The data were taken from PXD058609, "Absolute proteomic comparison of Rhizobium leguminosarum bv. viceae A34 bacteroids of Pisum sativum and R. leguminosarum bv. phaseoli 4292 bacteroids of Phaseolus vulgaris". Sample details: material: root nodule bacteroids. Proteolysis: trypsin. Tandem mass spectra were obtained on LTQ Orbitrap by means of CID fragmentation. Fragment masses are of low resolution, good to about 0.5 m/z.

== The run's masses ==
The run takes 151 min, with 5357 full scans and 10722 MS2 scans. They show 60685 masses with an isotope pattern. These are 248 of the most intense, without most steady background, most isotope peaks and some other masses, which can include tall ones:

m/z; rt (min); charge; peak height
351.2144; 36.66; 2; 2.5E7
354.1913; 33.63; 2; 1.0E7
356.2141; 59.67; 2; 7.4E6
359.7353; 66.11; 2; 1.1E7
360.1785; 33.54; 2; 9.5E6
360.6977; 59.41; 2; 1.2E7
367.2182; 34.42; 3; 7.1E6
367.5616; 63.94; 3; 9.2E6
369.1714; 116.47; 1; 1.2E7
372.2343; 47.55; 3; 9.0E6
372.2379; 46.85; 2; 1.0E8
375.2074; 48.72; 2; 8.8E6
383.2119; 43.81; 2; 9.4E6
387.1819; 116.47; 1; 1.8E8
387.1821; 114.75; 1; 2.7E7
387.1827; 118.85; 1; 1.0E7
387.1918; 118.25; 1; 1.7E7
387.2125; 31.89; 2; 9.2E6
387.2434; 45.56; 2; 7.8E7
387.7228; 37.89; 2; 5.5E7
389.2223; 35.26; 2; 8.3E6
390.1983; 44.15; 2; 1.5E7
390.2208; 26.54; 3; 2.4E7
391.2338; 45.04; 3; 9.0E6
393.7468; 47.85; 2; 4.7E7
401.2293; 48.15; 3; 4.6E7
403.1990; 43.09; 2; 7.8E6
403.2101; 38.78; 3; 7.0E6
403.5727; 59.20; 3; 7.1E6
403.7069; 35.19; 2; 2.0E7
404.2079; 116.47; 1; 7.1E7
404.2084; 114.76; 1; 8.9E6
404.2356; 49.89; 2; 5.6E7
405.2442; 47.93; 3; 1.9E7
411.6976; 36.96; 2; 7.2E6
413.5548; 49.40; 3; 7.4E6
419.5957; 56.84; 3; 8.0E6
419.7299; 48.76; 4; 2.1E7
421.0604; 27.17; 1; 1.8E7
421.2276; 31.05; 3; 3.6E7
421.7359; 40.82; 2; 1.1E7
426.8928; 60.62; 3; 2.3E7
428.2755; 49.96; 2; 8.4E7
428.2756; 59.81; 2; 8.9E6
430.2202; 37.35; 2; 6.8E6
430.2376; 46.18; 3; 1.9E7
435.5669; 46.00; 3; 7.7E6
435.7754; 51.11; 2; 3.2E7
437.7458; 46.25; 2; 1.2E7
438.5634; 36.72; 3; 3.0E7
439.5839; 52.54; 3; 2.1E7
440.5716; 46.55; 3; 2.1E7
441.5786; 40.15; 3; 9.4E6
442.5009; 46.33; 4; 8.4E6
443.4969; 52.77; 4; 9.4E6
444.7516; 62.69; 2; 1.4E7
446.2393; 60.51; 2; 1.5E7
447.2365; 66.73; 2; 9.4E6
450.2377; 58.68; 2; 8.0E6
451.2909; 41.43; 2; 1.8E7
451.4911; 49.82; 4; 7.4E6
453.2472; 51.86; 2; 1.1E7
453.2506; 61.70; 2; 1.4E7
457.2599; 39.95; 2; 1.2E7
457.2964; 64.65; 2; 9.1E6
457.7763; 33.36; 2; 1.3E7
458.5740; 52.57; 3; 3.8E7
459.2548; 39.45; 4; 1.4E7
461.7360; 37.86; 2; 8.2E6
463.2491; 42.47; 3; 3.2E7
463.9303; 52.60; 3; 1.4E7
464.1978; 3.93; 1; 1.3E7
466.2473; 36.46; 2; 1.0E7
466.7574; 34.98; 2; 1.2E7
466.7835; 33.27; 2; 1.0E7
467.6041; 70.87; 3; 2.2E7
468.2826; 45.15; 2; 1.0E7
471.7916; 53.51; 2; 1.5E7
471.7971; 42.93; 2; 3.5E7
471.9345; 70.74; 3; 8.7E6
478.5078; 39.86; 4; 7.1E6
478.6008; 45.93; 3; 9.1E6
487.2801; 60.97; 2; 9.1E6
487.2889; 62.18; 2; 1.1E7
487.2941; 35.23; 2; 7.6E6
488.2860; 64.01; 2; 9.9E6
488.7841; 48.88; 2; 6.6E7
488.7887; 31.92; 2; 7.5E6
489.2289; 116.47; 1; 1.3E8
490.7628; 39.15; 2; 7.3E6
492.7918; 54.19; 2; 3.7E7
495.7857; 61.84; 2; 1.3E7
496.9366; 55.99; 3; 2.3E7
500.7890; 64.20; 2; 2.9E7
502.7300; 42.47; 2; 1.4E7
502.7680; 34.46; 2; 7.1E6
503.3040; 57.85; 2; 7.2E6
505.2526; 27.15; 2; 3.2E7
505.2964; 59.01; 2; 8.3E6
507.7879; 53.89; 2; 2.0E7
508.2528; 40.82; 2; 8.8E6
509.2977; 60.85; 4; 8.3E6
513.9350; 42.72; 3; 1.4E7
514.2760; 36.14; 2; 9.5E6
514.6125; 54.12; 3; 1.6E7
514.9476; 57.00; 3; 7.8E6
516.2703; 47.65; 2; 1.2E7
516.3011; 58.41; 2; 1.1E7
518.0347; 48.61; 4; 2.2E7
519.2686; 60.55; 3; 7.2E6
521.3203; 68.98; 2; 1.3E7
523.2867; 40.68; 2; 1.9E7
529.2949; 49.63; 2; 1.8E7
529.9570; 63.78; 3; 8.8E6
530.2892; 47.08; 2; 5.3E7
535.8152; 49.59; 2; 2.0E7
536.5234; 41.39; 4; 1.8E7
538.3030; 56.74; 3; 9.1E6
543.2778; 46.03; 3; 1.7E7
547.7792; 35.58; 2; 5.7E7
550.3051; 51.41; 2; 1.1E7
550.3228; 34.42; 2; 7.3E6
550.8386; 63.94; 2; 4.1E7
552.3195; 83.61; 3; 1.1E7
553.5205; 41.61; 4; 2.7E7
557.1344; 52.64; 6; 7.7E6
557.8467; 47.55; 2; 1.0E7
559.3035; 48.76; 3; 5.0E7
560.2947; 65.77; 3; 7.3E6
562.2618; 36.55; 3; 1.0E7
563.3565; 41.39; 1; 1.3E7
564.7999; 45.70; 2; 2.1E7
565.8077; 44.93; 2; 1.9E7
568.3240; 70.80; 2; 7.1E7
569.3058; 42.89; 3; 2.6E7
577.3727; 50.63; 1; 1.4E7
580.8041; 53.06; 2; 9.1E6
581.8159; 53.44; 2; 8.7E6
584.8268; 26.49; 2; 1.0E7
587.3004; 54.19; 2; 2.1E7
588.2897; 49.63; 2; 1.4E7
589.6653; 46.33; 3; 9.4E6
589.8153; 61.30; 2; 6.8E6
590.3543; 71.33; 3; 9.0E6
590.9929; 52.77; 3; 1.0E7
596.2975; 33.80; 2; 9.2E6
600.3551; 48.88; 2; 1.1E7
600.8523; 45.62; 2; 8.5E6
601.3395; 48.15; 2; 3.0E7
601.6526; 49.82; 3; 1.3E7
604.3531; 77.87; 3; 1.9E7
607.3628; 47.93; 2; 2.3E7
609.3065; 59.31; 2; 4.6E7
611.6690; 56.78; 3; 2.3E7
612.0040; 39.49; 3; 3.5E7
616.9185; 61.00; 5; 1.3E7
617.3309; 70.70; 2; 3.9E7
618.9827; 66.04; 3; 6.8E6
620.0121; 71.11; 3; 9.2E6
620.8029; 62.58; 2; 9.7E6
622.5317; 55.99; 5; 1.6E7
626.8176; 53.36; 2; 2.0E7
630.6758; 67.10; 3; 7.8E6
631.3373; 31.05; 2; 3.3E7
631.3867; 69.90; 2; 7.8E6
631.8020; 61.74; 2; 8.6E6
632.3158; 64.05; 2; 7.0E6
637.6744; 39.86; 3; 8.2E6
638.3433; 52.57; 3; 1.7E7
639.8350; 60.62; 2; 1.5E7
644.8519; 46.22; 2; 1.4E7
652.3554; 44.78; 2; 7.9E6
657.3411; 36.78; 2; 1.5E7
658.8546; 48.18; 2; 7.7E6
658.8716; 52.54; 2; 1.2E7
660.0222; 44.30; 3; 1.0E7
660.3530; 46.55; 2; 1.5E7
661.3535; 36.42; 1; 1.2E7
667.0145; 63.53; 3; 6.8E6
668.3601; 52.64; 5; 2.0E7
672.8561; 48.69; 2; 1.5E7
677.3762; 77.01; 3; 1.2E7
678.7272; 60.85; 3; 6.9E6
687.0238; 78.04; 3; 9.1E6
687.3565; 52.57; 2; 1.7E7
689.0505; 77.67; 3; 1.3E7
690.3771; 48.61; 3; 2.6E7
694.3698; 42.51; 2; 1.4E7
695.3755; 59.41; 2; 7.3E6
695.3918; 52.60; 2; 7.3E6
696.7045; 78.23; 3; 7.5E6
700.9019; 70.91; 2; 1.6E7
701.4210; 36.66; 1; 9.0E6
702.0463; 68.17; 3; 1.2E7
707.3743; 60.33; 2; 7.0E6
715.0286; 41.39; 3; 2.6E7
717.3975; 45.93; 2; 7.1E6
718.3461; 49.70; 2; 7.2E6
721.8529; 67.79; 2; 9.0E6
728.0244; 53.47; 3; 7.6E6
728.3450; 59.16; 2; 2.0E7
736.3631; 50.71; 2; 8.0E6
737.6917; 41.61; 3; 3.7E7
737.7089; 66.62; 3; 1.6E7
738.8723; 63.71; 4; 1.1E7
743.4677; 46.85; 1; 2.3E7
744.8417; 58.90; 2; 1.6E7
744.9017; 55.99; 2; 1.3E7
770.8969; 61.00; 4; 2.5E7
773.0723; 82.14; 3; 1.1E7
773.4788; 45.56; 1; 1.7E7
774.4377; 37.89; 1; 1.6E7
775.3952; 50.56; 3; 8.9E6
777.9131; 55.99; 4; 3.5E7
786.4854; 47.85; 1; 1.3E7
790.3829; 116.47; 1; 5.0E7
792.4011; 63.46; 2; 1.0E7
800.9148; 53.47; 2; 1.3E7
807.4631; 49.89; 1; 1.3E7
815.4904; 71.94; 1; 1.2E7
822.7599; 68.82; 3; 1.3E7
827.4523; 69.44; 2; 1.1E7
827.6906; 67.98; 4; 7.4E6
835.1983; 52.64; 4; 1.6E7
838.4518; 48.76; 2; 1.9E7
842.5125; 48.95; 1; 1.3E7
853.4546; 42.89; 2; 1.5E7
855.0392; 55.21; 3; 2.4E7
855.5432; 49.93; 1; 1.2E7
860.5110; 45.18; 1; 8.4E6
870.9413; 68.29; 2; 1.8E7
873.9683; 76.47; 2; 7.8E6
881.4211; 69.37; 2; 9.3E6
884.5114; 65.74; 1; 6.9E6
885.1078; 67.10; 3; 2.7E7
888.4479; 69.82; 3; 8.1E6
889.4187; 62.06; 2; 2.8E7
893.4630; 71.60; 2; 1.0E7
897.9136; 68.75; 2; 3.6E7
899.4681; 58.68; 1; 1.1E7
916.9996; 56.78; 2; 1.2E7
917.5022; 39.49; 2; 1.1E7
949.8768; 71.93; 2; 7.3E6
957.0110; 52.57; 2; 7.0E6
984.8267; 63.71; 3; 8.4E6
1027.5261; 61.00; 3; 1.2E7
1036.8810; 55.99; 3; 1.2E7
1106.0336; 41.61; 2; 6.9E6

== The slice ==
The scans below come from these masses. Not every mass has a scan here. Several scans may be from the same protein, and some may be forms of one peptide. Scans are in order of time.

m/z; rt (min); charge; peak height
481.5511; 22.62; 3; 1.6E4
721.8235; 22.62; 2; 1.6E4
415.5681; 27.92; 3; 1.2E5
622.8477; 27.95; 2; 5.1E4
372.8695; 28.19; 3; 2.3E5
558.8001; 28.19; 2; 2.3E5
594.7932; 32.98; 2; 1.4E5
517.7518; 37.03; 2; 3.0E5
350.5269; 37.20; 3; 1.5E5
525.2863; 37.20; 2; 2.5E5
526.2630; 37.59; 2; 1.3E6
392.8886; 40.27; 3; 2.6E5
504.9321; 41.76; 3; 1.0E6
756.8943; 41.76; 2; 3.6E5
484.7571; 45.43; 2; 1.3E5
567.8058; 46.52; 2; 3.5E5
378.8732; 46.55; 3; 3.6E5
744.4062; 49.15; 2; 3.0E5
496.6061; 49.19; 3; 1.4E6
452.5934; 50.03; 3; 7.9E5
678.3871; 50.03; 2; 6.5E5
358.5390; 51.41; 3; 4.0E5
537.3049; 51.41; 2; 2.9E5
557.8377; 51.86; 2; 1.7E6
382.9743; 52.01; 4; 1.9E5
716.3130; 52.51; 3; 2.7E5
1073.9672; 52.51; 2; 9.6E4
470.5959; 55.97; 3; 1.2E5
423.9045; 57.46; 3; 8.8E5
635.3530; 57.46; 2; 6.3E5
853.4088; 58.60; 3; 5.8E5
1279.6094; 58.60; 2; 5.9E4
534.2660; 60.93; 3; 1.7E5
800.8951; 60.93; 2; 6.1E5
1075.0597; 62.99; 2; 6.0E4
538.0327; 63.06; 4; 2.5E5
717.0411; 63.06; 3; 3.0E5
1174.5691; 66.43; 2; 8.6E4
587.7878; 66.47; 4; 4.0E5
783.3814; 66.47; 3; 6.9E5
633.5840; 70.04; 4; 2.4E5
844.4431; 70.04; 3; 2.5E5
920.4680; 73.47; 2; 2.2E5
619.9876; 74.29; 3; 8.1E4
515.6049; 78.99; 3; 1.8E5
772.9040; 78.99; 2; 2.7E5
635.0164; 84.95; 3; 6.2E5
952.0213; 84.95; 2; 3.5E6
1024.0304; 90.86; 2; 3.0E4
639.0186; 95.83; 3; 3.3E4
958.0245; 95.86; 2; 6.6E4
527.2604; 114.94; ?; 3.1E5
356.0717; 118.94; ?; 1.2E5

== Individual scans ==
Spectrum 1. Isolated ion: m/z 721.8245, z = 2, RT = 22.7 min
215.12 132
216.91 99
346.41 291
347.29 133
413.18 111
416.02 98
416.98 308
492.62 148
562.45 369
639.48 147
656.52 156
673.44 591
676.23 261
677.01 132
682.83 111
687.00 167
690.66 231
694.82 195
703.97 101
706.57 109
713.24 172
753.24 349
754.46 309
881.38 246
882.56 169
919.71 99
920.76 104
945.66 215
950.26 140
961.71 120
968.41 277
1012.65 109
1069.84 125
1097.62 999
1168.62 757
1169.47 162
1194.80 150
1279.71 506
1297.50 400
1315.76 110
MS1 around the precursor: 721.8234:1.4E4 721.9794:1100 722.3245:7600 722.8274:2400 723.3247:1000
Top candidate: AC[+57.0215]YSRDQSEAQK - confident
Source protein: Glycosyl hydrolase family 5 (CUJ84_Chr001768, A0A2K9Z1N8)
Matched peaks: [(346.41, "y3"), (562.45, "y5"), (673.44, "y6-NH3"), (690.66, "y6"), (713.24, "p-H2O^2+"), (753.24, "b6"), (881.38, "b7"), (882.56, "b7 iso1"), (961.71, "y8"), (968.41, "b8"), (1097.62, "b9"), (1168.62, "b10"), (1169.47, "b10 iso1"), (1279.71, "b11-NH3")]

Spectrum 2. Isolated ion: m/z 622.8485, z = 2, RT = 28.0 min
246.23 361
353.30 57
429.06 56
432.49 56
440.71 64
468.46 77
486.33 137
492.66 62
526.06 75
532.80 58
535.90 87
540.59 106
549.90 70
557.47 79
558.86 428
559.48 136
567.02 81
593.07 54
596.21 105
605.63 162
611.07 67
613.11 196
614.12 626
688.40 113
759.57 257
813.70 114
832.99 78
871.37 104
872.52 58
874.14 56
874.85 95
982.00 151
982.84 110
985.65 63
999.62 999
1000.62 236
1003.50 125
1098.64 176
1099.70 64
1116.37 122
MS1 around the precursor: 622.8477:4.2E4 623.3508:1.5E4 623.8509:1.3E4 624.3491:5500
Top candidate: KLEDAGAKADVK - confident
Source protein: Large ribosomal subunit protein bL12 (rplL, B5ZYS6)
Matched peaks: [(246.23, "y2"), (353.30, "b3-H2O"), (432.49, "y4"), (468.46, "b4-H2O"), (486.33, "b4"), (557.47, "b5"), (558.86, "y11^2+"), (596.21, "b6-H2O"), (614.12, "p-H2O^2+"), (688.40, "y7"), (759.57, "y8"), (813.70, "b8"), (985.65, "y10-H2O"), (999.62, "b10"), (1000.62, "b10 iso1"), (1003.50, "y10"), (1098.64, "b11"), (1116.37, "y11")]

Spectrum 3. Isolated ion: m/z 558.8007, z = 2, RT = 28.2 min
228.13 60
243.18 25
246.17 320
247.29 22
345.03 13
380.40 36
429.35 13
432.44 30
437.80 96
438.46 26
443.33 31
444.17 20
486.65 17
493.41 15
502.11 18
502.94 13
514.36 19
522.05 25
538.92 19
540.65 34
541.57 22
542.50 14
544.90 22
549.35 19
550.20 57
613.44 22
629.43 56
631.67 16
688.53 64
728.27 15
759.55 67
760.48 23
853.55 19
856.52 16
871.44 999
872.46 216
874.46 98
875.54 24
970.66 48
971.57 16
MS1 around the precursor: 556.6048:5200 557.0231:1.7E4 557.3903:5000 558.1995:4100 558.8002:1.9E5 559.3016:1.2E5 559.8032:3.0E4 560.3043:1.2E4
Compared with scan 2, the neutral mass is about 128.10 Da lighter. Shared peaks include that scan's y2, y4, y7 and y8. Shifted by that mass: that scan's b10 to 871.44 (b9 here), b11 to 970.66 (b10 here).
Top candidate: LEDAGAKADVK - confident
Source protein: Large ribosomal subunit protein bL12 (rplL, B5ZYS6)
Matched peaks: [(228.13, "y2-H2O"), (243.18, "b2"), (246.17, "y2"), (380.40, "y8^2+"), (432.44, "y4"), (437.80, "y9^2+"), (613.44, "y6-H2O"), (688.53, "y7"), (759.55, "y8"), (760.48, "y8 iso1"), (871.44, "b9"), (872.46, "b9 iso1"), (874.46, "y9"), (875.54, "y9 iso1"), (970.66, "b10"), (971.57, "b10 iso1")]

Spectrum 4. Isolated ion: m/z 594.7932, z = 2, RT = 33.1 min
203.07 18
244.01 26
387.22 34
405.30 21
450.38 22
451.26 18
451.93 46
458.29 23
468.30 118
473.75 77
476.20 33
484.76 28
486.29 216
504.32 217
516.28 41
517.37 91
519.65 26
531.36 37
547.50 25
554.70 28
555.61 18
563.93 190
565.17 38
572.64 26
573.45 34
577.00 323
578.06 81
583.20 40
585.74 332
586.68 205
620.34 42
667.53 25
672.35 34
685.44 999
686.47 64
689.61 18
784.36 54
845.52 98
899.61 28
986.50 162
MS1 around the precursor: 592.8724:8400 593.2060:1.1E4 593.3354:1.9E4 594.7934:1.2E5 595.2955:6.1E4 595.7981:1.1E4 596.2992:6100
Top candidate: TTSDVPAPDGTK - probable
Source protein: Glycosyl hydrolase family 5 (CUJ84_Chr001768, A0A2K9Z1N8)
Matched peaks: [(203.07, "b2"), (387.22, "b4-H2O"), (405.30, "b4"), (450.38, "y9^2+"), (476.20, "a5"), (484.76, "y10-H2O^2+"), (486.29, "b5-H2O"), (504.32, "b5"), (517.37, "y5"), (585.74, "p-H2O^2+"), (667.53, "y7-H2O"), (672.35, "b7"), (685.44, "y7"), (686.47, "y7 iso1"), (784.36, "y8"), (899.61, "y9"), (986.50, "y10")]

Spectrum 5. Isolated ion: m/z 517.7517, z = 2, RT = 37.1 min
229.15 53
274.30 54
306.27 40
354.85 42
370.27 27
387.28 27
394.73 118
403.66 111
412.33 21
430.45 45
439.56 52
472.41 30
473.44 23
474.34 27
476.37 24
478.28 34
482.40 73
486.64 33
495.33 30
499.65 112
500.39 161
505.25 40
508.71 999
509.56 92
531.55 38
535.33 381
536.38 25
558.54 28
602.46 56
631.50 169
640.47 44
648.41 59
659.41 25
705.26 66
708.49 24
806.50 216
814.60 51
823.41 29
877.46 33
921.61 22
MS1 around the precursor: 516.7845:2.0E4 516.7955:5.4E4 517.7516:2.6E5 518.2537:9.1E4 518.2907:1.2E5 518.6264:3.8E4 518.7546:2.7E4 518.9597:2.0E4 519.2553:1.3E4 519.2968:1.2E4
Top candidate: LDTGIGNC[+57.0215]GK - confident
Source protein: Metalloprotease TldD (tldD, A0A179BLJ6)
Matched peaks: [(229.15, "b2"), (387.28, "b4"), (394.73, "y8-H2O^2+"), (403.66, "y8^2+"), (478.28, "y4"), (482.40, "b5-H2O"), (500.39, "b5"), (508.71, "p-H2O^2+"), (535.33, "y5"), (536.38, "y5 iso1"), (631.50, "y6-NH3"), (648.41, "y6"), (806.50, "y8"), (921.61, "y9")]

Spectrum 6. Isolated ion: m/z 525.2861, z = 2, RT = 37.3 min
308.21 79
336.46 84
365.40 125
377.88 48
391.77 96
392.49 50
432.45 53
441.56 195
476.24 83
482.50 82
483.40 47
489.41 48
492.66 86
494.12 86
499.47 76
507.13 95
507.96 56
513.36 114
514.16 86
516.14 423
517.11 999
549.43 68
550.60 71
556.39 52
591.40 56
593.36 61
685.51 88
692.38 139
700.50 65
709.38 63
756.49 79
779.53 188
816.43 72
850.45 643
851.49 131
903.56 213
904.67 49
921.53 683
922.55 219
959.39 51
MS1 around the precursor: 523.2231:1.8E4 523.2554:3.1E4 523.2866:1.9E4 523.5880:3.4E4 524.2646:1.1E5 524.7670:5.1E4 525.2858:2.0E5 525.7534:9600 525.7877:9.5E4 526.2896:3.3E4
Top candidate: KAAGEVEAFK - confident
Source protein: Bacterial extracellular solute-binding family protein (DLJ82_7010, A0A2Z4YUA2)
Matched peaks: [(365.40, "y3"), (476.24, "y4-H2O"), (494.12, "y4"), (516.14, "p-H2O^2+"), (556.39, "b6"), (593.36, "y5"), (685.51, "b7"), (756.49, "b8"), (779.53, "y7"), (850.45, "y8"), (851.49, "y8 iso1"), (903.56, "b9"), (921.53, "y9"), (922.55, "y9 iso1")]

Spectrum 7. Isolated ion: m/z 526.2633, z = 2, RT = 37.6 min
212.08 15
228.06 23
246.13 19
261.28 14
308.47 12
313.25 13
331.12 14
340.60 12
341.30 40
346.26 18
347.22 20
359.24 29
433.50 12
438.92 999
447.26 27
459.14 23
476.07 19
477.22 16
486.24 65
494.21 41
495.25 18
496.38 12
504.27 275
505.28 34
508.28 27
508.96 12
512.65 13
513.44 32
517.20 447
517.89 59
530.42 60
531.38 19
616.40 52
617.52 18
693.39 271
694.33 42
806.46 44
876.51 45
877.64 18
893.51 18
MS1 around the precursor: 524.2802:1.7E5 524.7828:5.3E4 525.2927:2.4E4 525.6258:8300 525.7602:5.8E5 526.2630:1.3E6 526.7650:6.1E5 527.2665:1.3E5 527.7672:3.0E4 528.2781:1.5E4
Top candidate: TGSLYPNSGR - confident
Source protein: Probable branched-chain-amino-acid aminotransferase (GUK36_16945, A0A444IMX7)
Matched peaks: [(228.06, "b3-H2O"), (341.30, "b4-H2O"), (359.24, "b4"), (447.26, "y8^2+"), (504.27, "b5-H2O"), (513.44, "y5-NH3"), (517.20, "p-H2O^2+"), (530.42, "y5"), (531.38, "y5 iso1"), (693.39, "y6"), (694.33, "y6 iso1"), (806.46, "y7"), (876.51, "y8-NH3"), (877.64, "y8-NH3 iso1")]

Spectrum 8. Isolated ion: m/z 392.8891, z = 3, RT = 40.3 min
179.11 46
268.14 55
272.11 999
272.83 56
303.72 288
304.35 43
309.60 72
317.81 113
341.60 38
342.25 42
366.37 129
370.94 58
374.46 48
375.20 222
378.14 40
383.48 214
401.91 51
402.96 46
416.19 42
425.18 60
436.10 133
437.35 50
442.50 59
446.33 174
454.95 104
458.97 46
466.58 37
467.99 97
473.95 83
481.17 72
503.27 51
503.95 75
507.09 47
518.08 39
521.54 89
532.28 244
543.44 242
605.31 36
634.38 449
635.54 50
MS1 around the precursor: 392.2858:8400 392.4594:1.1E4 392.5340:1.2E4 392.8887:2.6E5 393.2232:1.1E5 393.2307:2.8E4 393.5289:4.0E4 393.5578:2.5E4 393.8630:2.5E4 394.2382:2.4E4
Top candidate: IGLHAAAPAAER - confident
Source protein: Phospholipase D (ELH90_20205, A0A7M3DYM4)
Matched peaks: [(272.11, "y5^2+"), (317.81, "b7^2+"), (366.37, "b8^2+"), (375.20, "y3"), (401.91, "b9^2+"), (437.35, "b10^2+"), (446.33, "y4"), (503.95, "y10^2+"), (532.28, "y11^2+"), (543.44, "y5"), (634.38, "b7"), (635.54, "b7 iso1")]

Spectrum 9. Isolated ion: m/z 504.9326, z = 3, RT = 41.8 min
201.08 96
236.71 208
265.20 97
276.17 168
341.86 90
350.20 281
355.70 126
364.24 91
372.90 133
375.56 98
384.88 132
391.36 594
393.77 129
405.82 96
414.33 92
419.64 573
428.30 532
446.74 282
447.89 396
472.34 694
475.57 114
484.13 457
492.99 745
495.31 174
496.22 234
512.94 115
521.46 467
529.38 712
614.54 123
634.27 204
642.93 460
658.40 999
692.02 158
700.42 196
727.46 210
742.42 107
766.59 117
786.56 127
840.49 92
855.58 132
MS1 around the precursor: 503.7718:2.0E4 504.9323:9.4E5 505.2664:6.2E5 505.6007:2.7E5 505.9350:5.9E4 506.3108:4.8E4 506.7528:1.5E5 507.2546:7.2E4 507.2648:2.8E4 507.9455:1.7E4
Top candidate: LDDRNLQEGPVTR - confident
Source protein: Probable branched-chain-amino-acid aminotransferase (GUK36_16945, A0A444IMX7)
Matched peaks: [(201.08, "a2"), (236.71, "y4^2+"), (265.20, "y5^2+"), (276.17, "y2"), (364.24, "b6^2+"), (393.77, "y7^2+"), (428.30, "b7^2+"), (472.34, "y4"), (492.99, "b8^2+"), (521.46, "b9^2+"), (529.38, "y5"), (642.93, "y11^2+"), (658.40, "y6"), (700.42, "y12^2+"), (727.46, "b6"), (786.56, "y7"), (855.58, "b7")]

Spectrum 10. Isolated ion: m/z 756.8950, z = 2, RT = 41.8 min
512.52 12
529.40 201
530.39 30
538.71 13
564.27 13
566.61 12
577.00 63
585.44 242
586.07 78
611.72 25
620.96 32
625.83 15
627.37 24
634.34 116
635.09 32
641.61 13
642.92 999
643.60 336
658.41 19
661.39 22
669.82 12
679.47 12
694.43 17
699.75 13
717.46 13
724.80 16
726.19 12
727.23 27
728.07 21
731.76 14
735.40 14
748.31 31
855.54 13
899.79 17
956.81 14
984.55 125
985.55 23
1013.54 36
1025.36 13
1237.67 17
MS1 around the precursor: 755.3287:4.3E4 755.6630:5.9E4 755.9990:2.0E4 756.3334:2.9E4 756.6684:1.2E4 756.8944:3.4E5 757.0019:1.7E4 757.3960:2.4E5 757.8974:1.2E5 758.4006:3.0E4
Top candidate: LDDRNLQEGPVTR - confident
Source protein: Probable branched-chain-amino-acid aminotransferase (GUK36_16945, A0A444IMX7)
Matched peaks: [(529.40, "y5"), (530.39, "y5 iso1"), (585.44, "y10^2+"), (642.92, "y11^2+"), (984.55, "b8"), (985.55, "b8 iso1"), (1237.67, "b11")]

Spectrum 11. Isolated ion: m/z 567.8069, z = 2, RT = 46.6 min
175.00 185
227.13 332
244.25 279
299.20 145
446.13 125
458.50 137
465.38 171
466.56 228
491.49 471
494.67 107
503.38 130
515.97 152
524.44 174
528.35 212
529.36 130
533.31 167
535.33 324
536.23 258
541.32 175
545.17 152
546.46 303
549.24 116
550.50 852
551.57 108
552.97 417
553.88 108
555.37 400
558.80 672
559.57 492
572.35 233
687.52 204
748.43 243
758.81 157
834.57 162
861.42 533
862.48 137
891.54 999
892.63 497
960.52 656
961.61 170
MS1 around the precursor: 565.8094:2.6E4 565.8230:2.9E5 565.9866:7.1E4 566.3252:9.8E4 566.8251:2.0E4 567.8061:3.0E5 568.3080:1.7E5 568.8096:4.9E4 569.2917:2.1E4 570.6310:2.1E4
Top candidate: SRGFDNALVR - confident
Source protein: Probable branched-chain-amino-acid aminotransferase (GUK36_16945, A0A444IMX7)
Matched peaks: [(175.00, "y1"), (227.13, "b2-NH3"), (244.25, "b2"), (458.50, "y4"), (524.44, "y9^2+"), (545.17, "b5-H2O"), (558.80, "p-H2O^2+"), (572.35, "y5"), (687.52, "y6"), (748.43, "b7"), (834.57, "y7"), (861.42, "b8"), (862.48, "b8 iso1"), (891.54, "y8"), (892.63, "y8 iso1"), (960.52, "b9"), (961.61, "b9 iso1")]

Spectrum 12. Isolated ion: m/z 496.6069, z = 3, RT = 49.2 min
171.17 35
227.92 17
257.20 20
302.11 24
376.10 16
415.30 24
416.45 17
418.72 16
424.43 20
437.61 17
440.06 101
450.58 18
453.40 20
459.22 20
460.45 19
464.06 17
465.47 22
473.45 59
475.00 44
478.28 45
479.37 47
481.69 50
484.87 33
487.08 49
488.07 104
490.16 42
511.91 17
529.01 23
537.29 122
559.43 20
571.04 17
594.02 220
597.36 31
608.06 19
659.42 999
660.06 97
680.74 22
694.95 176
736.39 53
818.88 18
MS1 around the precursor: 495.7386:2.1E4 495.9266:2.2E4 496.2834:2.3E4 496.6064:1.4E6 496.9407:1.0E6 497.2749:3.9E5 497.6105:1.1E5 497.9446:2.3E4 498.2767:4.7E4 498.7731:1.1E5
Top candidate: VAMIQAGSGAADRLK - confident
Source protein: Bacterial extracellular solute-binding family protein (DLJ82_7010, A0A2Z4YUA2)
Matched peaks: [(171.17, "b2"), (302.11, "b3"), (415.30, "b4"), (440.06, "y13^3+"), (473.45, "y10^2+"), (479.37, "b11^2+"), (594.02, "y12^2+"), (597.36, "b6-NH3"), (659.42, "y13^2+"), (694.95, "y14^2+")]

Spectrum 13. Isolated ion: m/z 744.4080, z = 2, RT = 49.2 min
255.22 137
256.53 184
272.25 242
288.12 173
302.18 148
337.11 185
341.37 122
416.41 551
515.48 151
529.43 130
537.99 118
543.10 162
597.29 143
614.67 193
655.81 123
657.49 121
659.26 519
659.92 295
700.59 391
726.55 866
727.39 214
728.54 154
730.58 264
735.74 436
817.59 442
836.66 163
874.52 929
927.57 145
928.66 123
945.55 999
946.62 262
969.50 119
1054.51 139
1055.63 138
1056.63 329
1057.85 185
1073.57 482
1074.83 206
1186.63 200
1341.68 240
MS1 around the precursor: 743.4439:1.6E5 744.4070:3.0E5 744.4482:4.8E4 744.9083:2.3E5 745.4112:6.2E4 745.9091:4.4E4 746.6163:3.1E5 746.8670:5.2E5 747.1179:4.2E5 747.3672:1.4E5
Top candidate: VAMIQAGSGAADRLK - confident
Source protein: Bacterial extracellular solute-binding family protein (DLJ82_7010, A0A2Z4YUA2)
Matched peaks: [(302.18, "b3"), (416.41, "y3"), (515.48, "a5"), (543.10, "b5"), (597.29, "b6-NH3"), (659.26, "y13^2+"), (730.58, "y7"), (735.74, "p-H2O^2+"), (817.59, "y8"), (874.52, "y9"), (927.57, "y10-H2O"), (945.55, "y10"), (946.62, "y10 iso1"), (1054.51, "b12-H2O"), (1073.57, "y11"), (1186.63, "y12"), (1341.68, "b14")]

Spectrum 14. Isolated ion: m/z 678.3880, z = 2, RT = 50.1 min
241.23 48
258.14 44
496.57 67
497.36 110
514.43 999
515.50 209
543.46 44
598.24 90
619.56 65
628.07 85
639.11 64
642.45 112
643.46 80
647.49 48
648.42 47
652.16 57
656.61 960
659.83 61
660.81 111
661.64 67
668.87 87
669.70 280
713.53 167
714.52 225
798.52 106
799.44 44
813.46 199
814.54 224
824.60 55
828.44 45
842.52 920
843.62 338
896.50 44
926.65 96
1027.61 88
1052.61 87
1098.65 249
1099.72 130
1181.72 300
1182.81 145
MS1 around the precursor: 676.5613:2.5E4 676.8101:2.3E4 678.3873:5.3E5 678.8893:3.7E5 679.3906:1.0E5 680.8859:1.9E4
Top candidate: TRATLVAEPLER - confident
Source protein: DNA-directed RNA polymerase subunit alpha (rpoA, B5ZZ57)
Matched peaks: [(241.23, "b2-NH3"), (258.14, "b2"), (497.36, "y4-NH3"), (514.43, "y4"), (515.50, "y4 iso1"), (543.46, "b5"), (628.07, "y11^2+"), (642.45, "b6"), (669.70, "p-H2O^2+"), (713.53, "b7"), (714.52, "y6"), (813.46, "y7"), (814.54, "a8"), (824.60, "b8-H2O"), (842.52, "b8"), (843.62, "b8 iso1"), (926.65, "y8"), (1027.61, "y9"), (1052.61, "b10"), (1098.65, "y10"), (1099.72, "y10 iso1"), (1181.72, "b11"), (1182.81, "b11 iso1")]

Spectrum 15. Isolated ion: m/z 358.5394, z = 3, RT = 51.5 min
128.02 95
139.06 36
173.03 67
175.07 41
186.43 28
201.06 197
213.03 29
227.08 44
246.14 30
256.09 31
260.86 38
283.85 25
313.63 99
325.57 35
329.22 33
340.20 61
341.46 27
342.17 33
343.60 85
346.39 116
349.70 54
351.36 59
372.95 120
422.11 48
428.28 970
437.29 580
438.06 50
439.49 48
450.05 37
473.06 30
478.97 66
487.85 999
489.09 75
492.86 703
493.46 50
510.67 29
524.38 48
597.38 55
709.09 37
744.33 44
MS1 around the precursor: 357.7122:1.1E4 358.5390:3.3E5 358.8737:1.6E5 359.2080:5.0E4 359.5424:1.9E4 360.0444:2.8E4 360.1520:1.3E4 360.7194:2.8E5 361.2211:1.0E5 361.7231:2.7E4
Top candidate: VTEFSHIIK - confident
Source protein: Fumarate hydratase class II (fumC, A0A8I2GRS7)
Matched peaks: [(173.03, "a2"), (201.06, "b2"), (372.95, "y6^2+"), (428.28, "y7-H2O^2+"), (437.29, "y7^2+"), (487.85, "y8^2+"), (597.38, "y5"), (744.33, "y6")]

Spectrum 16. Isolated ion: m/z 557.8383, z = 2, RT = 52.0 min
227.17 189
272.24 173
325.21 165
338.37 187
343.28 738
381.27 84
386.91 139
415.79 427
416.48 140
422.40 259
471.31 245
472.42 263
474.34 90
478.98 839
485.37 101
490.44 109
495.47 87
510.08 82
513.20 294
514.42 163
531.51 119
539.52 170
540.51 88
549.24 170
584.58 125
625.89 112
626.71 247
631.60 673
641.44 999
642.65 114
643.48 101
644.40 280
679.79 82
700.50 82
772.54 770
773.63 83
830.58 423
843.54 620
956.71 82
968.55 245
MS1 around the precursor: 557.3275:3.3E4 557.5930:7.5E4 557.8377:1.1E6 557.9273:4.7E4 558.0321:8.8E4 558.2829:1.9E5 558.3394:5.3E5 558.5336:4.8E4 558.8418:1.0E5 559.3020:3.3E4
Top candidate: SALAMGLKPVK - confident
Source protein: Probable branched-chain-amino-acid aminotransferase (GUK36_16945, A0A444IMX7)
Matched peaks: [(272.24, "b3"), (325.21, "b4-H2O"), (343.28, "y3 or b4"), (386.91, "y7^2+ or b8^2+"), (422.40, "y8^2+"), (471.31, "y4"), (474.34, "b5"), (478.98, "y9^2+"), (584.58, "y5"), (641.44, "y6"), (644.40, "b7"), (772.54, "y7"), (773.63, "y7 iso1"), (843.54, "y8"), (956.71, "y9"), (968.55, "b10")]

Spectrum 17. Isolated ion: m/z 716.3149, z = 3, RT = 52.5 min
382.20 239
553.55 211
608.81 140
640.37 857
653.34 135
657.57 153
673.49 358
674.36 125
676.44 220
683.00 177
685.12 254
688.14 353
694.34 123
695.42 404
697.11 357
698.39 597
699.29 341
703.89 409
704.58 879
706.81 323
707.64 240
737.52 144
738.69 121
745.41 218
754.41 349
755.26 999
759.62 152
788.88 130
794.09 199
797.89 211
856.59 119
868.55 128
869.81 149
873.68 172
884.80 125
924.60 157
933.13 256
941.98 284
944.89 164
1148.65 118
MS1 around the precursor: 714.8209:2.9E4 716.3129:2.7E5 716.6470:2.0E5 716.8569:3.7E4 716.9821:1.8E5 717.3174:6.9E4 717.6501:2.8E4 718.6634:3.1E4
Top candidate: YTDYQSKDYDLDSGSFSR - confident
Source protein: 22 kDa outer membrane protein (ropB, Q52866)
Matched peaks: [(553.55, "y5"), (640.37, "y6"), (653.34, "b5-H2O"), (695.42, "y12^2+"), (697.11, "b11^2+"), (745.41, "b12-H2O^2+"), (754.41, "b12^2+"), (755.26, "y7"), (788.88, "b13-H2O^2+"), (794.09, "y14-H2O^2+"), (797.89, "b13^2+"), (868.55, "y8"), (869.81, "b15^2+"), (884.80, "y15^2+"), (933.13, "y16-H2O^2+"), (941.98, "y16^2+")]

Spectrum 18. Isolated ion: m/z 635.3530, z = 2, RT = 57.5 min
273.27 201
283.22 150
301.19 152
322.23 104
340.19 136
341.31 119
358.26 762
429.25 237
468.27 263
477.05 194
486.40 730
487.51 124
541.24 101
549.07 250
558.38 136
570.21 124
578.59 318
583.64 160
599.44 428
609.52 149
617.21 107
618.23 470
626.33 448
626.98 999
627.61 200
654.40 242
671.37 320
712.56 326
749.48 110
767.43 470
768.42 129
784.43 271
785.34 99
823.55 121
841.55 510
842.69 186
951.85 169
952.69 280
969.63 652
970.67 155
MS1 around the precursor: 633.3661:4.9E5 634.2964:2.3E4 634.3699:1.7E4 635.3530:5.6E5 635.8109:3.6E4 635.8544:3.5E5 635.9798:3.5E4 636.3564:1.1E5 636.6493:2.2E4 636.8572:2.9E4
Top candidate: NWQELIKPNK - confident
Source protein: DNA-directed RNA polymerase subunit alpha (rpoA, B5ZZ57)
Matched peaks: [(273.27, "a2"), (283.22, "b2-H2O"), (301.19, "b2"), (340.19, "y3-H2O"), (358.26, "y3"), (429.25, "b3"), (468.27, "y4-H2O"), (486.40, "y4"), (487.51, "y4 iso1"), (541.24, "b4-NH3"), (558.38, "b4"), (578.59, "y9^2+"), (599.44, "y5"), (626.33, "p-H2O^2+"), (654.40, "b5-NH3"), (671.37, "b5"), (712.56, "y6"), (767.43, "b6-NH3"), (768.42, "b6-NH3 iso1"), (784.43, "b6"), (785.34, "b6 iso1"), (823.55, "y7-H2O"), (841.55, "y7"), (842.69, "y7 iso1"), (969.63, "y8"), (970.67, "y8 iso1")]

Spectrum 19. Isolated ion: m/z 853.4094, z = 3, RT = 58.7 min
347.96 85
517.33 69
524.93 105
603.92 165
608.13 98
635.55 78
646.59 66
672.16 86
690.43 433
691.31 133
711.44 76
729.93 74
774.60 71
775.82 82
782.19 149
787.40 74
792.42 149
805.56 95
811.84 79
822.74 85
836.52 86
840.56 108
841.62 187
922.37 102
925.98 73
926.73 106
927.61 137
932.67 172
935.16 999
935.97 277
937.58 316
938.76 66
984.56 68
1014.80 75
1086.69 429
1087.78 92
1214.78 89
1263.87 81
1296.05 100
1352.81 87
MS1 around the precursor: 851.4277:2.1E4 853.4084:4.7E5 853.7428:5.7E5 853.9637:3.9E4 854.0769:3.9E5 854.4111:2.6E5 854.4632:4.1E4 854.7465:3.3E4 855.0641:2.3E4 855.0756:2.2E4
Top candidate: AYKDIVPYSEEGPTAYEQNEVR - probable
Source protein: Bacterial extracellular solute-binding family protein (DLJ82_7010, A0A2Z4YUA2)
Matched peaks: [(517.33, "y4"), (603.92, "y10^2+"), (690.43, "b6"), (691.31, "b6 iso1"), (774.60, "y6"), (775.82, "y20^3+ or b14^2+"), (787.40, "b7"), (811.84, "b15^2+"), (925.98, "y16-H2O^2+"), (932.67, "b8-H2O"), (935.16, "y16^2+"), (937.58, "y7"), (938.76, "y7 iso1"), (984.56, "y17^2+"), (1263.87, "y11"), (1352.81, "b12")]

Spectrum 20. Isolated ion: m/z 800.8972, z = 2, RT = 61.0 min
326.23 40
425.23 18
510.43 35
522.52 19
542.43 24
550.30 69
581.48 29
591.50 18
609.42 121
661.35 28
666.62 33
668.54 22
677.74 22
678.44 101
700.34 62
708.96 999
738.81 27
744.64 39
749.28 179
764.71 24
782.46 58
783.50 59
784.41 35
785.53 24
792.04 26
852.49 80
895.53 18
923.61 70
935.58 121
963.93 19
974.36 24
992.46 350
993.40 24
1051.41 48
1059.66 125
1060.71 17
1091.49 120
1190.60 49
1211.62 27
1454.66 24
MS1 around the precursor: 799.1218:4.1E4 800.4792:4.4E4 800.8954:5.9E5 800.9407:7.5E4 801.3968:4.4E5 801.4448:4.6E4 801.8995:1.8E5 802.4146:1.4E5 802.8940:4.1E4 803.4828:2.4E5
Top candidate: IAPEVVGWAQC[+57.0215]QDK - confident
Source protein: Bacterial extracellular solute-binding family protein (DLJ82_7010, A0A2Z4YUA2)
Matched peaks: [(510.43, "b5"), (550.30, "y4"), (581.48, "a6"), (591.50, "b6-H2O"), (609.42, "b6"), (661.35, "y5-NH3"), (666.62, "b7"), (678.44, "y5"), (708.96, "y12^2+"), (744.64, "y13^2+"), (749.28, "y6"), (792.04, "p-H2O^2+"), (852.49, "b8"), (923.61, "b9"), (935.58, "y7"), (974.36, "y8-H2O"), (992.46, "y8"), (993.40, "y8 iso1"), (1051.41, "b10"), (1091.49, "y9"), (1190.60, "y10"), (1211.62, "b11"), (1454.66, "b13")]

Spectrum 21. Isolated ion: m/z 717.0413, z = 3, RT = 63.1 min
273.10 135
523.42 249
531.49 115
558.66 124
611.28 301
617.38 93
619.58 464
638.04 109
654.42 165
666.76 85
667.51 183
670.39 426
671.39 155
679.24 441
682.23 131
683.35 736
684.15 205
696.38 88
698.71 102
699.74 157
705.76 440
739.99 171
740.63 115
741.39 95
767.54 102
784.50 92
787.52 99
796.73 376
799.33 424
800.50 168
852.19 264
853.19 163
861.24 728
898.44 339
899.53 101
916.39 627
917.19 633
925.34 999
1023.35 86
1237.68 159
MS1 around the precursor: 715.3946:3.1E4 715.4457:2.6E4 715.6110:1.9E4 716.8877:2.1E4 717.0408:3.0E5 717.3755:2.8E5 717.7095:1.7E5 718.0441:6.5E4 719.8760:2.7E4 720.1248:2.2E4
Top candidate: NWQELIKPNKVEFSSSSR - confident
Source protein: DNA-directed RNA polymerase subunit alpha (rpoA, B5ZZ57)
Matched peaks: [(273.10, "a2"), (523.42, "y5"), (531.49, "y14^3+"), (617.38, "b10-H2O^2+ or y16^3+"), (619.58, "y11^2+"), (654.42, "b5-NH3"), (670.39, "y6"), (679.24, "y17^3+"), (683.35, "y12^2+"), (739.99, "y13^2+"), (740.63, "b12^2+"), (784.50, "b6"), (787.52, "y14-H2O^2+"), (796.73, "y14^2+"), (799.33, "y7"), (800.50, "y7 iso1"), (852.19, "y15-H2O^2+"), (861.24, "y15^2+"), (898.44, "y8"), (899.53, "y8 iso1"), (925.34, "y16^2+"), (1237.68, "y11")]

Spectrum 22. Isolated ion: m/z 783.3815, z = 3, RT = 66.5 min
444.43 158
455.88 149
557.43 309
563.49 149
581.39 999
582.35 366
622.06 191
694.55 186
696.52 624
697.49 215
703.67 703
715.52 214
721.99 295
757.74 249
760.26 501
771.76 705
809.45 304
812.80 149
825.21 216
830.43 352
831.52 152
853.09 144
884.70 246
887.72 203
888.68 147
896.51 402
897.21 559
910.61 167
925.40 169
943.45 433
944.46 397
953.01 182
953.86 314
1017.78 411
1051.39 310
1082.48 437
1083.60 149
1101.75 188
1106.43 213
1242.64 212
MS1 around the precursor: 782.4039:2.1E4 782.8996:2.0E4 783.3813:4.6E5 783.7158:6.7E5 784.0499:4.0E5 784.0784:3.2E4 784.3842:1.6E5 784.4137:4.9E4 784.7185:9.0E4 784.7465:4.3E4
Top candidate: ADKEISWIYC[+57.0215]GDTIDPVHTK - confident
Source protein: Bacterial extracellular solute-binding family protein (DLJ82_7010, A0A2Z4YUA2)
Matched peaks: [(444.43, "b4"), (455.88, "y8^2+"), (557.43, "b5"), (581.39, "y5"), (582.35, "y5 iso1"), (622.06, "y11^2+"), (694.55, "y12-H2O^2+"), (696.52, "y6"), (697.49, "y6 iso1"), (703.67, "y12^2+"), (760.26, "y13^2+"), (809.45, "y7"), (830.43, "b7"), (831.52, "b7 iso1"), (853.09, "y14^2+"), (884.70, "b15^2+"), (896.51, "y15^2+"), (910.61, "y8"), (925.40, "b8-H2O"), (943.45, "b8"), (953.01, "y16^2+"), (1017.78, "y17^2+"), (1051.39, "b18^2+"), (1082.48, "y10"), (1083.60, "y10 iso1"), (1101.75, "b19^2+"), (1106.43, "b9"), (1242.64, "y11")]

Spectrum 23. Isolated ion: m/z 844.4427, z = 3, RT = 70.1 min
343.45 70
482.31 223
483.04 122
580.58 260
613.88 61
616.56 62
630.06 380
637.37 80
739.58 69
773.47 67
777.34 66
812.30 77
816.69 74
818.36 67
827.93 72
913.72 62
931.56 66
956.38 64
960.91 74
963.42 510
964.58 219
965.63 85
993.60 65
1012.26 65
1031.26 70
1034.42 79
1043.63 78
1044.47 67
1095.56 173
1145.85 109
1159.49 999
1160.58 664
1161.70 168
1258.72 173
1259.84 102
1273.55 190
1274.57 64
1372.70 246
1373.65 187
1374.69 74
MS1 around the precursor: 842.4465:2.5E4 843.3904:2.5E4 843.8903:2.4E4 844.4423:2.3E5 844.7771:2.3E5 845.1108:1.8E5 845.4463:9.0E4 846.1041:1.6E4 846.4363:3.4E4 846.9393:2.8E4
Top candidate: TLKEFAQNDLIVPVPMTDDEKK - probable
Source protein: Bacterial extracellular solute-binding family protein (DLJ82_7010, A0A2Z4YUA2)
Matched peaks: [(482.31, "y8^2+"), (580.58, "y10^2+ or b10^2+"), (630.06, "y11^2+"), (637.37, "b11^2+"), (818.36, "b7"), (963.42, "y8"), (964.58, "y8 iso1"), (1159.49, "y10"), (1258.72, "y11"), (1259.84, "y11 iso1"), (1273.55, "b11"), (1274.57, "b11 iso1"), (1372.70, "b12"), (1373.65, "b12 iso1")]

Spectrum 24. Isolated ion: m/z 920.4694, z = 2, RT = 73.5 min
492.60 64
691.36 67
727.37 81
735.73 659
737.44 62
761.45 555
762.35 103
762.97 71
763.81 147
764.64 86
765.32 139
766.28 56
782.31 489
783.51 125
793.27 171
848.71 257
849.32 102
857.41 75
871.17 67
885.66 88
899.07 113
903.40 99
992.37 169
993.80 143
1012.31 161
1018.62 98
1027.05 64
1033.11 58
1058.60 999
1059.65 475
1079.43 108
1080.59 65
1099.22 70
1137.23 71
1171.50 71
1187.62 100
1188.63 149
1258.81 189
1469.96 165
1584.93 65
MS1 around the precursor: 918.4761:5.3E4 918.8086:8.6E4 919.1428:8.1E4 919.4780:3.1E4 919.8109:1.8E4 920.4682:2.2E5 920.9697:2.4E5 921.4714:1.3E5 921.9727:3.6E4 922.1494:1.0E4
Top candidate: AALDPNAEPLSPGDFIGR - confident
Source protein: Carbonic anhydrase (GGE16_003678, A0AAE2MLF7)
Matched peaks: [(735.73, "y14^2+"), (761.45, "y7"), (762.35, "y7 iso1"), (765.32, "b8-NH3"), (766.28, "b8-NH3 iso1"), (782.31, "b8"), (793.27, "y15^2+"), (848.71, "y8"), (849.32, "y16^2+"), (992.37, "b10"), (1058.60, "y10"), (1059.65, "y10 iso1"), (1079.43, "b11"), (1080.59, "b11 iso1"), (1187.62, "y11"), (1258.81, "y12"), (1469.96, "y14"), (1584.93, "y15")]

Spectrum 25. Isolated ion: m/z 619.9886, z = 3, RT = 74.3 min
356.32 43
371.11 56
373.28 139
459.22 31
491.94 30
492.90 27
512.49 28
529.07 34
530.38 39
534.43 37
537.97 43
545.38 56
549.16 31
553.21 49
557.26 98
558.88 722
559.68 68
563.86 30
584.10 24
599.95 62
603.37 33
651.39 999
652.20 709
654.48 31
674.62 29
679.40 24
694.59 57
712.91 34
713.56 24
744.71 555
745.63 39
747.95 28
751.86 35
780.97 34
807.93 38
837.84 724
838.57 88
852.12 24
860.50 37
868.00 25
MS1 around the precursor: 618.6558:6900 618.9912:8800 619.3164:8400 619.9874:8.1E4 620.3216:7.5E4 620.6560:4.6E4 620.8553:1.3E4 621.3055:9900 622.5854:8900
Top candidate: AIWWPDGDTGRVVMVR - probable
Source protein: Phospholipase D (ELH90_20205, A0A7M3DYM4)
Matched peaks: [(371.11, "b3"), (459.22, "y8^2+"), (545.38, "y10^2+"), (557.26, "b4"), (558.88, "y14^3+"), (603.37, "y5"), (651.39, "y12^2+"), (654.48, "b5"), (744.71, "y13^2+"), (837.84, "y14^2+")]

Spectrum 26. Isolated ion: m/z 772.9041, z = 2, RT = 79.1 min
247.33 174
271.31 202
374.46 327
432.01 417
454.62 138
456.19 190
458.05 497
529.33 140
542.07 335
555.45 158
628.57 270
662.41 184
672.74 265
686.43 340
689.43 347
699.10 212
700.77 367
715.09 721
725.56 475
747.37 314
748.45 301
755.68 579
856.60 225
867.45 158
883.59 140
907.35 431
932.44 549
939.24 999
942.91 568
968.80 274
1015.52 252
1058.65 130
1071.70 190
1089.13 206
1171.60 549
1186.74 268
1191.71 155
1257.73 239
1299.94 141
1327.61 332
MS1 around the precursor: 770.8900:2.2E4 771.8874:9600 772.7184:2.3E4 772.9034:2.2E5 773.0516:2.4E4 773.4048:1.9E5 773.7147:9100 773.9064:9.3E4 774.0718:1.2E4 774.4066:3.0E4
Top candidate: SAEEIAALAWEGVAK - probable
Source protein: Probable branched-chain-amino-acid aminotransferase (GUK36_16945, A0A444IMX7)
Matched peaks: [(374.46, "y4"), (689.43, "y6"), (856.60, "b9 or y8-NH3"), (1015.52, "y10"), (1171.60, "b11"), (1257.73, "y12"), (1327.61, "b13")]

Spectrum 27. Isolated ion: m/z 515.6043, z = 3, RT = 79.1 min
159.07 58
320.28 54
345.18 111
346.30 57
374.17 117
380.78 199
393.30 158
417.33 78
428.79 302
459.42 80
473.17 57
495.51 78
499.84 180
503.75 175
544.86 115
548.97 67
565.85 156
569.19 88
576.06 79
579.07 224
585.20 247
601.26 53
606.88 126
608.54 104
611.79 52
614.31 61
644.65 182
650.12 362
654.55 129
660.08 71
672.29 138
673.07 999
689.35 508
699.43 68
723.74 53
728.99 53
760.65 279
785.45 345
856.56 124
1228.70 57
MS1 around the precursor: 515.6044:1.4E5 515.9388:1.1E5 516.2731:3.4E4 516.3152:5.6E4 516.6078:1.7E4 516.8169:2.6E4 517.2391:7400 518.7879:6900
Top candidate: SAEEIAALAWEGVAK - confident
Source protein: Probable branched-chain-amino-acid aminotransferase (GUK36_16945, A0A444IMX7)
Matched peaks: [(345.18, "y6^2+"), (374.17, "y4"), (380.78, "y7^2+"), (393.30, "b8^2+"), (417.33, "b4"), (428.79, "b9^2+"), (473.17, "y9^2+"), (601.26, "b6"), (672.29, "b7"), (689.35, "y6"), (760.65, "y7"), (785.45, "b8"), (856.56, "b9"), (1228.70, "b12")]

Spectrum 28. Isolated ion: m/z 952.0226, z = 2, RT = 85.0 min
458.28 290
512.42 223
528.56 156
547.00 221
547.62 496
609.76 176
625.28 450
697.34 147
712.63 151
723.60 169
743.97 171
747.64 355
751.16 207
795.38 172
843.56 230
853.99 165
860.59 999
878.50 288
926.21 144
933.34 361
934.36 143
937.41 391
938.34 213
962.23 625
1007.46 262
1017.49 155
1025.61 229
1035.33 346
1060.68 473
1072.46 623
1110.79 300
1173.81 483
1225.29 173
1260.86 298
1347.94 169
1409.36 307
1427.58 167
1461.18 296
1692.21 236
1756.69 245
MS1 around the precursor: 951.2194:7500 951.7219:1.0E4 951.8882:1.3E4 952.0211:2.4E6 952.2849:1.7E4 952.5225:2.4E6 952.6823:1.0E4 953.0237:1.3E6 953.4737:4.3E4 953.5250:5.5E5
Top candidate: IVDDLSSLTVLEAAELSK - confident
Source protein: Large ribosomal subunit protein bL12 (rplL, B5ZYS6)
Matched peaks: [(458.28, "y4-H2O"), (528.56, "a5"), (547.62, "y5"), (625.28, "b6-H2O"), (712.63, "b7-H2O"), (747.64, "y7"), (843.56, "b8"), (860.59, "y8"), (1025.61, "b10-H2O"), (1060.68, "y10"), (1173.81, "y11"), (1260.86, "y12"), (1347.94, "y13"), (1461.18, "y14")]

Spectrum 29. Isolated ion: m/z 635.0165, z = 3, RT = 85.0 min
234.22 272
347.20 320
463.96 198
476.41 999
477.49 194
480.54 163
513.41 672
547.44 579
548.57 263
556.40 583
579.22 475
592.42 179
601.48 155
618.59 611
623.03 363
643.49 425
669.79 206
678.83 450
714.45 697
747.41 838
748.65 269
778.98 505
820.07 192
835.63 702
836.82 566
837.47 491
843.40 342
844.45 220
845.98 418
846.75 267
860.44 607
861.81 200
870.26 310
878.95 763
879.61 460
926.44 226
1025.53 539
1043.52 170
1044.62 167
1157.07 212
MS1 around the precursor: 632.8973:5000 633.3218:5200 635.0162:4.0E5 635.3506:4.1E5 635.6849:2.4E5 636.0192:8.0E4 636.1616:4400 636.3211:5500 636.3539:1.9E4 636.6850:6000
Same neutral mass as scan 28, in a different charge state and at about the same time. Shared peaks include scan 28's b8, y5, y7 and y8.
Top candidate: IVDDLSSLTVLEAAELSK - confident
Source protein: Large ribosomal subunit protein bL12 (rplL, B5ZYS6)
Matched peaks: [(234.22, "y2"), (347.20, "y3"), (463.96, "b9-H2O^2+"), (476.41, "y4"), (477.49, "y4 iso1"), (480.54, "y9^2+"), (513.41, "b10-H2O^2+"), (547.44, "y5"), (548.57, "y5 iso1"), (556.40, "b5"), (579.22, "b11^2+"), (601.48, "y6-NH3"), (618.59, "y6"), (643.49, "b6 or b12^2+"), (678.83, "b13^2+"), (714.45, "b14^2+"), (747.41, "y7"), (778.98, "b15^2+"), (835.63, "b16^2+"), (843.40, "b8"), (844.45, "b8 iso1"), (845.98, "y16^2+"), (860.44, "y8"), (870.26, "b17-H2O^2+"), (878.95, "b17^2+"), (1043.52, "b10")]

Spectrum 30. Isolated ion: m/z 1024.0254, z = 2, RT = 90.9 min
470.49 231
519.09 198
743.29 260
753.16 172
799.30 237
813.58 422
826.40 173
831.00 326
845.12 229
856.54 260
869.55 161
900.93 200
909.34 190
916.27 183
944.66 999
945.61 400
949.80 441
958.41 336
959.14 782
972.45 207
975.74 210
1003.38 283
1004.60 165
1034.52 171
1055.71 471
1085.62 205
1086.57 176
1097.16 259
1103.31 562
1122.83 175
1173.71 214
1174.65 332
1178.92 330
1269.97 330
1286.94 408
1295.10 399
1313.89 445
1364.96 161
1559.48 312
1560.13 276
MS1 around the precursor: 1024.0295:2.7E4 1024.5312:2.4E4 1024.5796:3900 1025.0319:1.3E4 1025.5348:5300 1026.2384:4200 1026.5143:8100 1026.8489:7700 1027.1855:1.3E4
Top candidate: TESGIC[+57.0215]LITQPMIDKLDI - confident
Source protein: Glucose-1-phosphate adenylyltransferase (glgC, A0A8I2GS57)
Matched peaks: [(470.49, "y4-H2O or b5-H2O"), (743.29, "b7-H2O"), (856.54, "b8-H2O"), (909.34, "y16^2+"), (944.66, "y8"), (945.61, "y8 iso1"), (975.74, "b9"), (1085.62, "b10-H2O"), (1173.71, "y10"), (1286.94, "y11"), (1560.13, "y13 or b14")]

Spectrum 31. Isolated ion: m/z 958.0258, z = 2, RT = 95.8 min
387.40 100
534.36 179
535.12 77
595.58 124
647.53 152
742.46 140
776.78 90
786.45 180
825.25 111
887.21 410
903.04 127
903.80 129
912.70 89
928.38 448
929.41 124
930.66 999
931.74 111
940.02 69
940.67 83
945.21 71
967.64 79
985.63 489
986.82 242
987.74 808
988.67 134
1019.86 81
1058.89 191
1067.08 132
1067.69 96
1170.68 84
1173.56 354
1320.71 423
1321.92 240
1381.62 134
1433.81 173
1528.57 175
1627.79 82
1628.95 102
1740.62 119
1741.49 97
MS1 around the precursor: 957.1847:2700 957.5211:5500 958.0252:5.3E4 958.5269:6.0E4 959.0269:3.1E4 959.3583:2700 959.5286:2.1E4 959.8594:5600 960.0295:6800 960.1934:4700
Top candidate: AAPELIFDAGPGELFVIR - confident
Source protein: Carbonic anhydrase (GGE16_003678, A0AAE2MLF7)
Matched peaks: [(387.40, "y3"), (534.36, "y4"), (595.58, "b6"), (647.53, "y5"), (742.46, "b7"), (776.78, "y6"), (887.21, "y16^2+"), (912.70, "y8-H2O"), (928.38, "b9"), (929.41, "b9 iso1"), (930.66, "y8"), (931.74, "y8 iso1"), (967.64, "b10-H2O"), (985.63, "b10"), (986.82, "b10 iso1"), (987.74, "y9"), (988.67, "y9 iso1"), (1058.89, "y10"), (1173.56, "y11"), (1320.71, "y12"), (1381.62, "b14"), (1433.81, "y13"), (1528.57, "b15"), (1627.79, "b16"), (1628.95, "b16 iso1")]

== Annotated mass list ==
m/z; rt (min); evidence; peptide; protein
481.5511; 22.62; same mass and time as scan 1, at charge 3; AC[+57.0215]YSRDQSEAQK; Glycosyl hydrolase family 5 (A0A2K9Z1N8)
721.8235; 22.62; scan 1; AC[+57.0215]YSRDQSEAQK; Glycosyl hydrolase family 5 (A0A2K9Z1N8)
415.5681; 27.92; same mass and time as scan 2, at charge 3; KLEDAGAKADVK; rplL
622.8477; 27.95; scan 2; KLEDAGAKADVK; rplL
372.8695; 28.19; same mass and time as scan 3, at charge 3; LEDAGAKADVK; rplL
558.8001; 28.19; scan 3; LEDAGAKADVK; rplL
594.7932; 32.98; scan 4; TTSDVPAPDGTK; Glycosyl hydrolase family 5 (A0A2K9Z1N8)
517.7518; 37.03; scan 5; LDTGIGNC[+57.0215]GK; tldD
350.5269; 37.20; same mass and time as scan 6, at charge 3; KAAGEVEAFK; Bacterial extracellular solute-binding family protein (A0A2Z4YUA2)
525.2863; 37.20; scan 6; KAAGEVEAFK; Bacterial extracellular solute-binding family protein (A0A2Z4YUA2)
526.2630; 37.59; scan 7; TGSLYPNSGR; Probable branched-chain-amino-acid aminotransferase (A0A444IMX7)
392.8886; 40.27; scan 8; IGLHAAAPAAER; Phospholipase D (A0A7M3DYM4)
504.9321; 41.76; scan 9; LDDRNLQEGPVTR; Probable branched-chain-amino-acid aminotransferase (A0A444IMX7)
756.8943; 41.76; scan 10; LDDRNLQEGPVTR; Probable branched-chain-amino-acid aminotransferase (A0A444IMX7)
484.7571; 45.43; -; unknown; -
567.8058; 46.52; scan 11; SRGFDNALVR; Probable branched-chain-amino-acid aminotransferase (A0A444IMX7)
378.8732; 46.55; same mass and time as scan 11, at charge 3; SRGFDNALVR; Probable branched-chain-amino-acid aminotransferase (A0A444IMX7)
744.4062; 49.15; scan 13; VAMIQAGSGAADRLK; Bacterial extracellular solute-binding family protein (A0A2Z4YUA2)
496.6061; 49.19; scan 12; VAMIQAGSGAADRLK; Bacterial extracellular solute-binding family protein (A0A2Z4YUA2)
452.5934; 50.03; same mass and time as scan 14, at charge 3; TRATLVAEPLER; rpoA
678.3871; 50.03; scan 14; TRATLVAEPLER; rpoA
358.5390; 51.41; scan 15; VTEFSHIIK; fumC
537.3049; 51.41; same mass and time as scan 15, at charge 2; VTEFSHIIK; fumC
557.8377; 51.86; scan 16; SALAMGLKPVK; Probable branched-chain-amino-acid aminotransferase (A0A444IMX7)
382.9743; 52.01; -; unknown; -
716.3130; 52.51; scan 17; YTDYQSKDYDLDSGSFSR; ropB
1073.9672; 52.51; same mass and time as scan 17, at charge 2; YTDYQSKDYDLDSGSFSR; ropB
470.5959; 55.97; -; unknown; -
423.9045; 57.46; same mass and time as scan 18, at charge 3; NWQELIKPNK; rpoA
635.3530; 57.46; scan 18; NWQELIKPNK; rpoA
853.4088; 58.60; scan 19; AYKDIVPYSEEGPTAYEQNEVR; Bacterial extracellular solute-binding family protein (A0A2Z4YUA2)
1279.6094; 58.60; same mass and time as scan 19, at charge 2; AYKDIVPYSEEGPTAYEQNEVR; Bacterial extracellular solute-binding family protein (A0A2Z4YUA2)
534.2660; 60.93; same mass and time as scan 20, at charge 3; IAPEVVGWAQC[+57.0215]QDK; Bacterial extracellular solute-binding family protein (A0A2Z4YUA2)
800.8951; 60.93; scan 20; IAPEVVGWAQC[+57.0215]QDK; Bacterial extracellular solute-binding family protein (A0A2Z4YUA2)
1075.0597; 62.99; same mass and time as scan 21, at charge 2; NWQELIKPNKVEFSSSSR; rpoA
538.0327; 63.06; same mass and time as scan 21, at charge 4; NWQELIKPNKVEFSSSSR; rpoA
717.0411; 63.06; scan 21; NWQELIKPNKVEFSSSSR; rpoA
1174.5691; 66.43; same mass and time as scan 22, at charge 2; ADKEISWIYC[+57.0215]GDTIDPVHTK; Bacterial extracellular solute-binding family protein (A0A2Z4YUA2)
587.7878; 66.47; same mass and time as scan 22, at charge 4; ADKEISWIYC[+57.0215]GDTIDPVHTK; Bacterial extracellular solute-binding family protein (A0A2Z4YUA2)
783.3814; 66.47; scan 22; ADKEISWIYC[+57.0215]GDTIDPVHTK; Bacterial extracellular solute-binding family protein (A0A2Z4YUA2)
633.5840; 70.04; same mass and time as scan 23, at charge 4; TLKEFAQNDLIVPVPMTDDEKK; Bacterial extracellular solute-binding family protein (A0A2Z4YUA2)
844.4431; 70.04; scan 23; TLKEFAQNDLIVPVPMTDDEKK; Bacterial extracellular solute-binding family protein (A0A2Z4YUA2)
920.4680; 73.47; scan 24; AALDPNAEPLSPGDFIGR; Carbonic anhydrase (A0AAE2MLF7)
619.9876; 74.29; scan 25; AIWWPDGDTGRVVMVR; Phospholipase D (A0A7M3DYM4)
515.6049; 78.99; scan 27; SAEEIAALAWEGVAK; Probable branched-chain-amino-acid aminotransferase (A0A444IMX7)
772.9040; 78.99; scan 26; SAEEIAALAWEGVAK; Probable branched-chain-amino-acid aminotransferase (A0A444IMX7)
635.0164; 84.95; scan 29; IVDDLSSLTVLEAAELSK; rplL
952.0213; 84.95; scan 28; IVDDLSSLTVLEAAELSK; rplL
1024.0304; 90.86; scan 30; TESGIC[+57.0215]LITQPMIDKLDI; glgC
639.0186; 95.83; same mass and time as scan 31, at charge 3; AAPELIFDAGPGELFVIR; Carbonic anhydrase (A0AAE2MLF7)
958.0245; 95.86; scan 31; AAPELIFDAGPGELFVIR; Carbonic anhydrase (A0AAE2MLF7)
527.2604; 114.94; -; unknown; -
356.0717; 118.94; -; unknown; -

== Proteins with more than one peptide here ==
- Scans 1 and 4: 2 peptides of Glycosyl hydrolase family 5 (CUJ84_Chr001768, A0A2K9Z1N8). These scans cover residues 72-83 and 131-142 of its 146 residues.
- Scans 2, 3, 28 and 29: 3 peptides of Large ribosomal subunit protein bL12 (rplL, B5ZYS6). These scans cover residues 7-24 and 114-125 of its 125 residues.
- Scans 6, 12, 13, 19, 20, 22 and 23: 6 peptides of Bacterial extracellular solute-binding family protein (DLJ82_7010, A0A2Z4YUA2). These scans cover residues 28-47, 61-74, 94-115, 228-249, 257-271 and 401-410 of its 410 residues.
- Scans 7, 9, 10, 11, 16, 26 and 27: 5 peptides of Probable branched-chain-amino-acid aminotransferase (GUK36_16945, A0A444IMX7). These scans cover residues 64-89, 158-167, 174-183 and 265-277 of its 295 residues.
- Scans 8 and 25: 2 peptides of Phospholipase D (ELH90_20205, A0A7M3DYM4). These scans cover residues 307-318 and 543-558 of its 696 residues.
- Scans 14, 18 and 21: 3 peptides of DNA-directed RNA polymerase subunit alpha (rpoA, B5ZZ57). These scans cover residues 5-34 of its 336 residues.
- Scans 24 and 31: 2 peptides of Carbonic anhydrase (GGE16_003678, A0AAE2MLF7). These scans cover residues 49-66 and 113-130 of its 213 residues.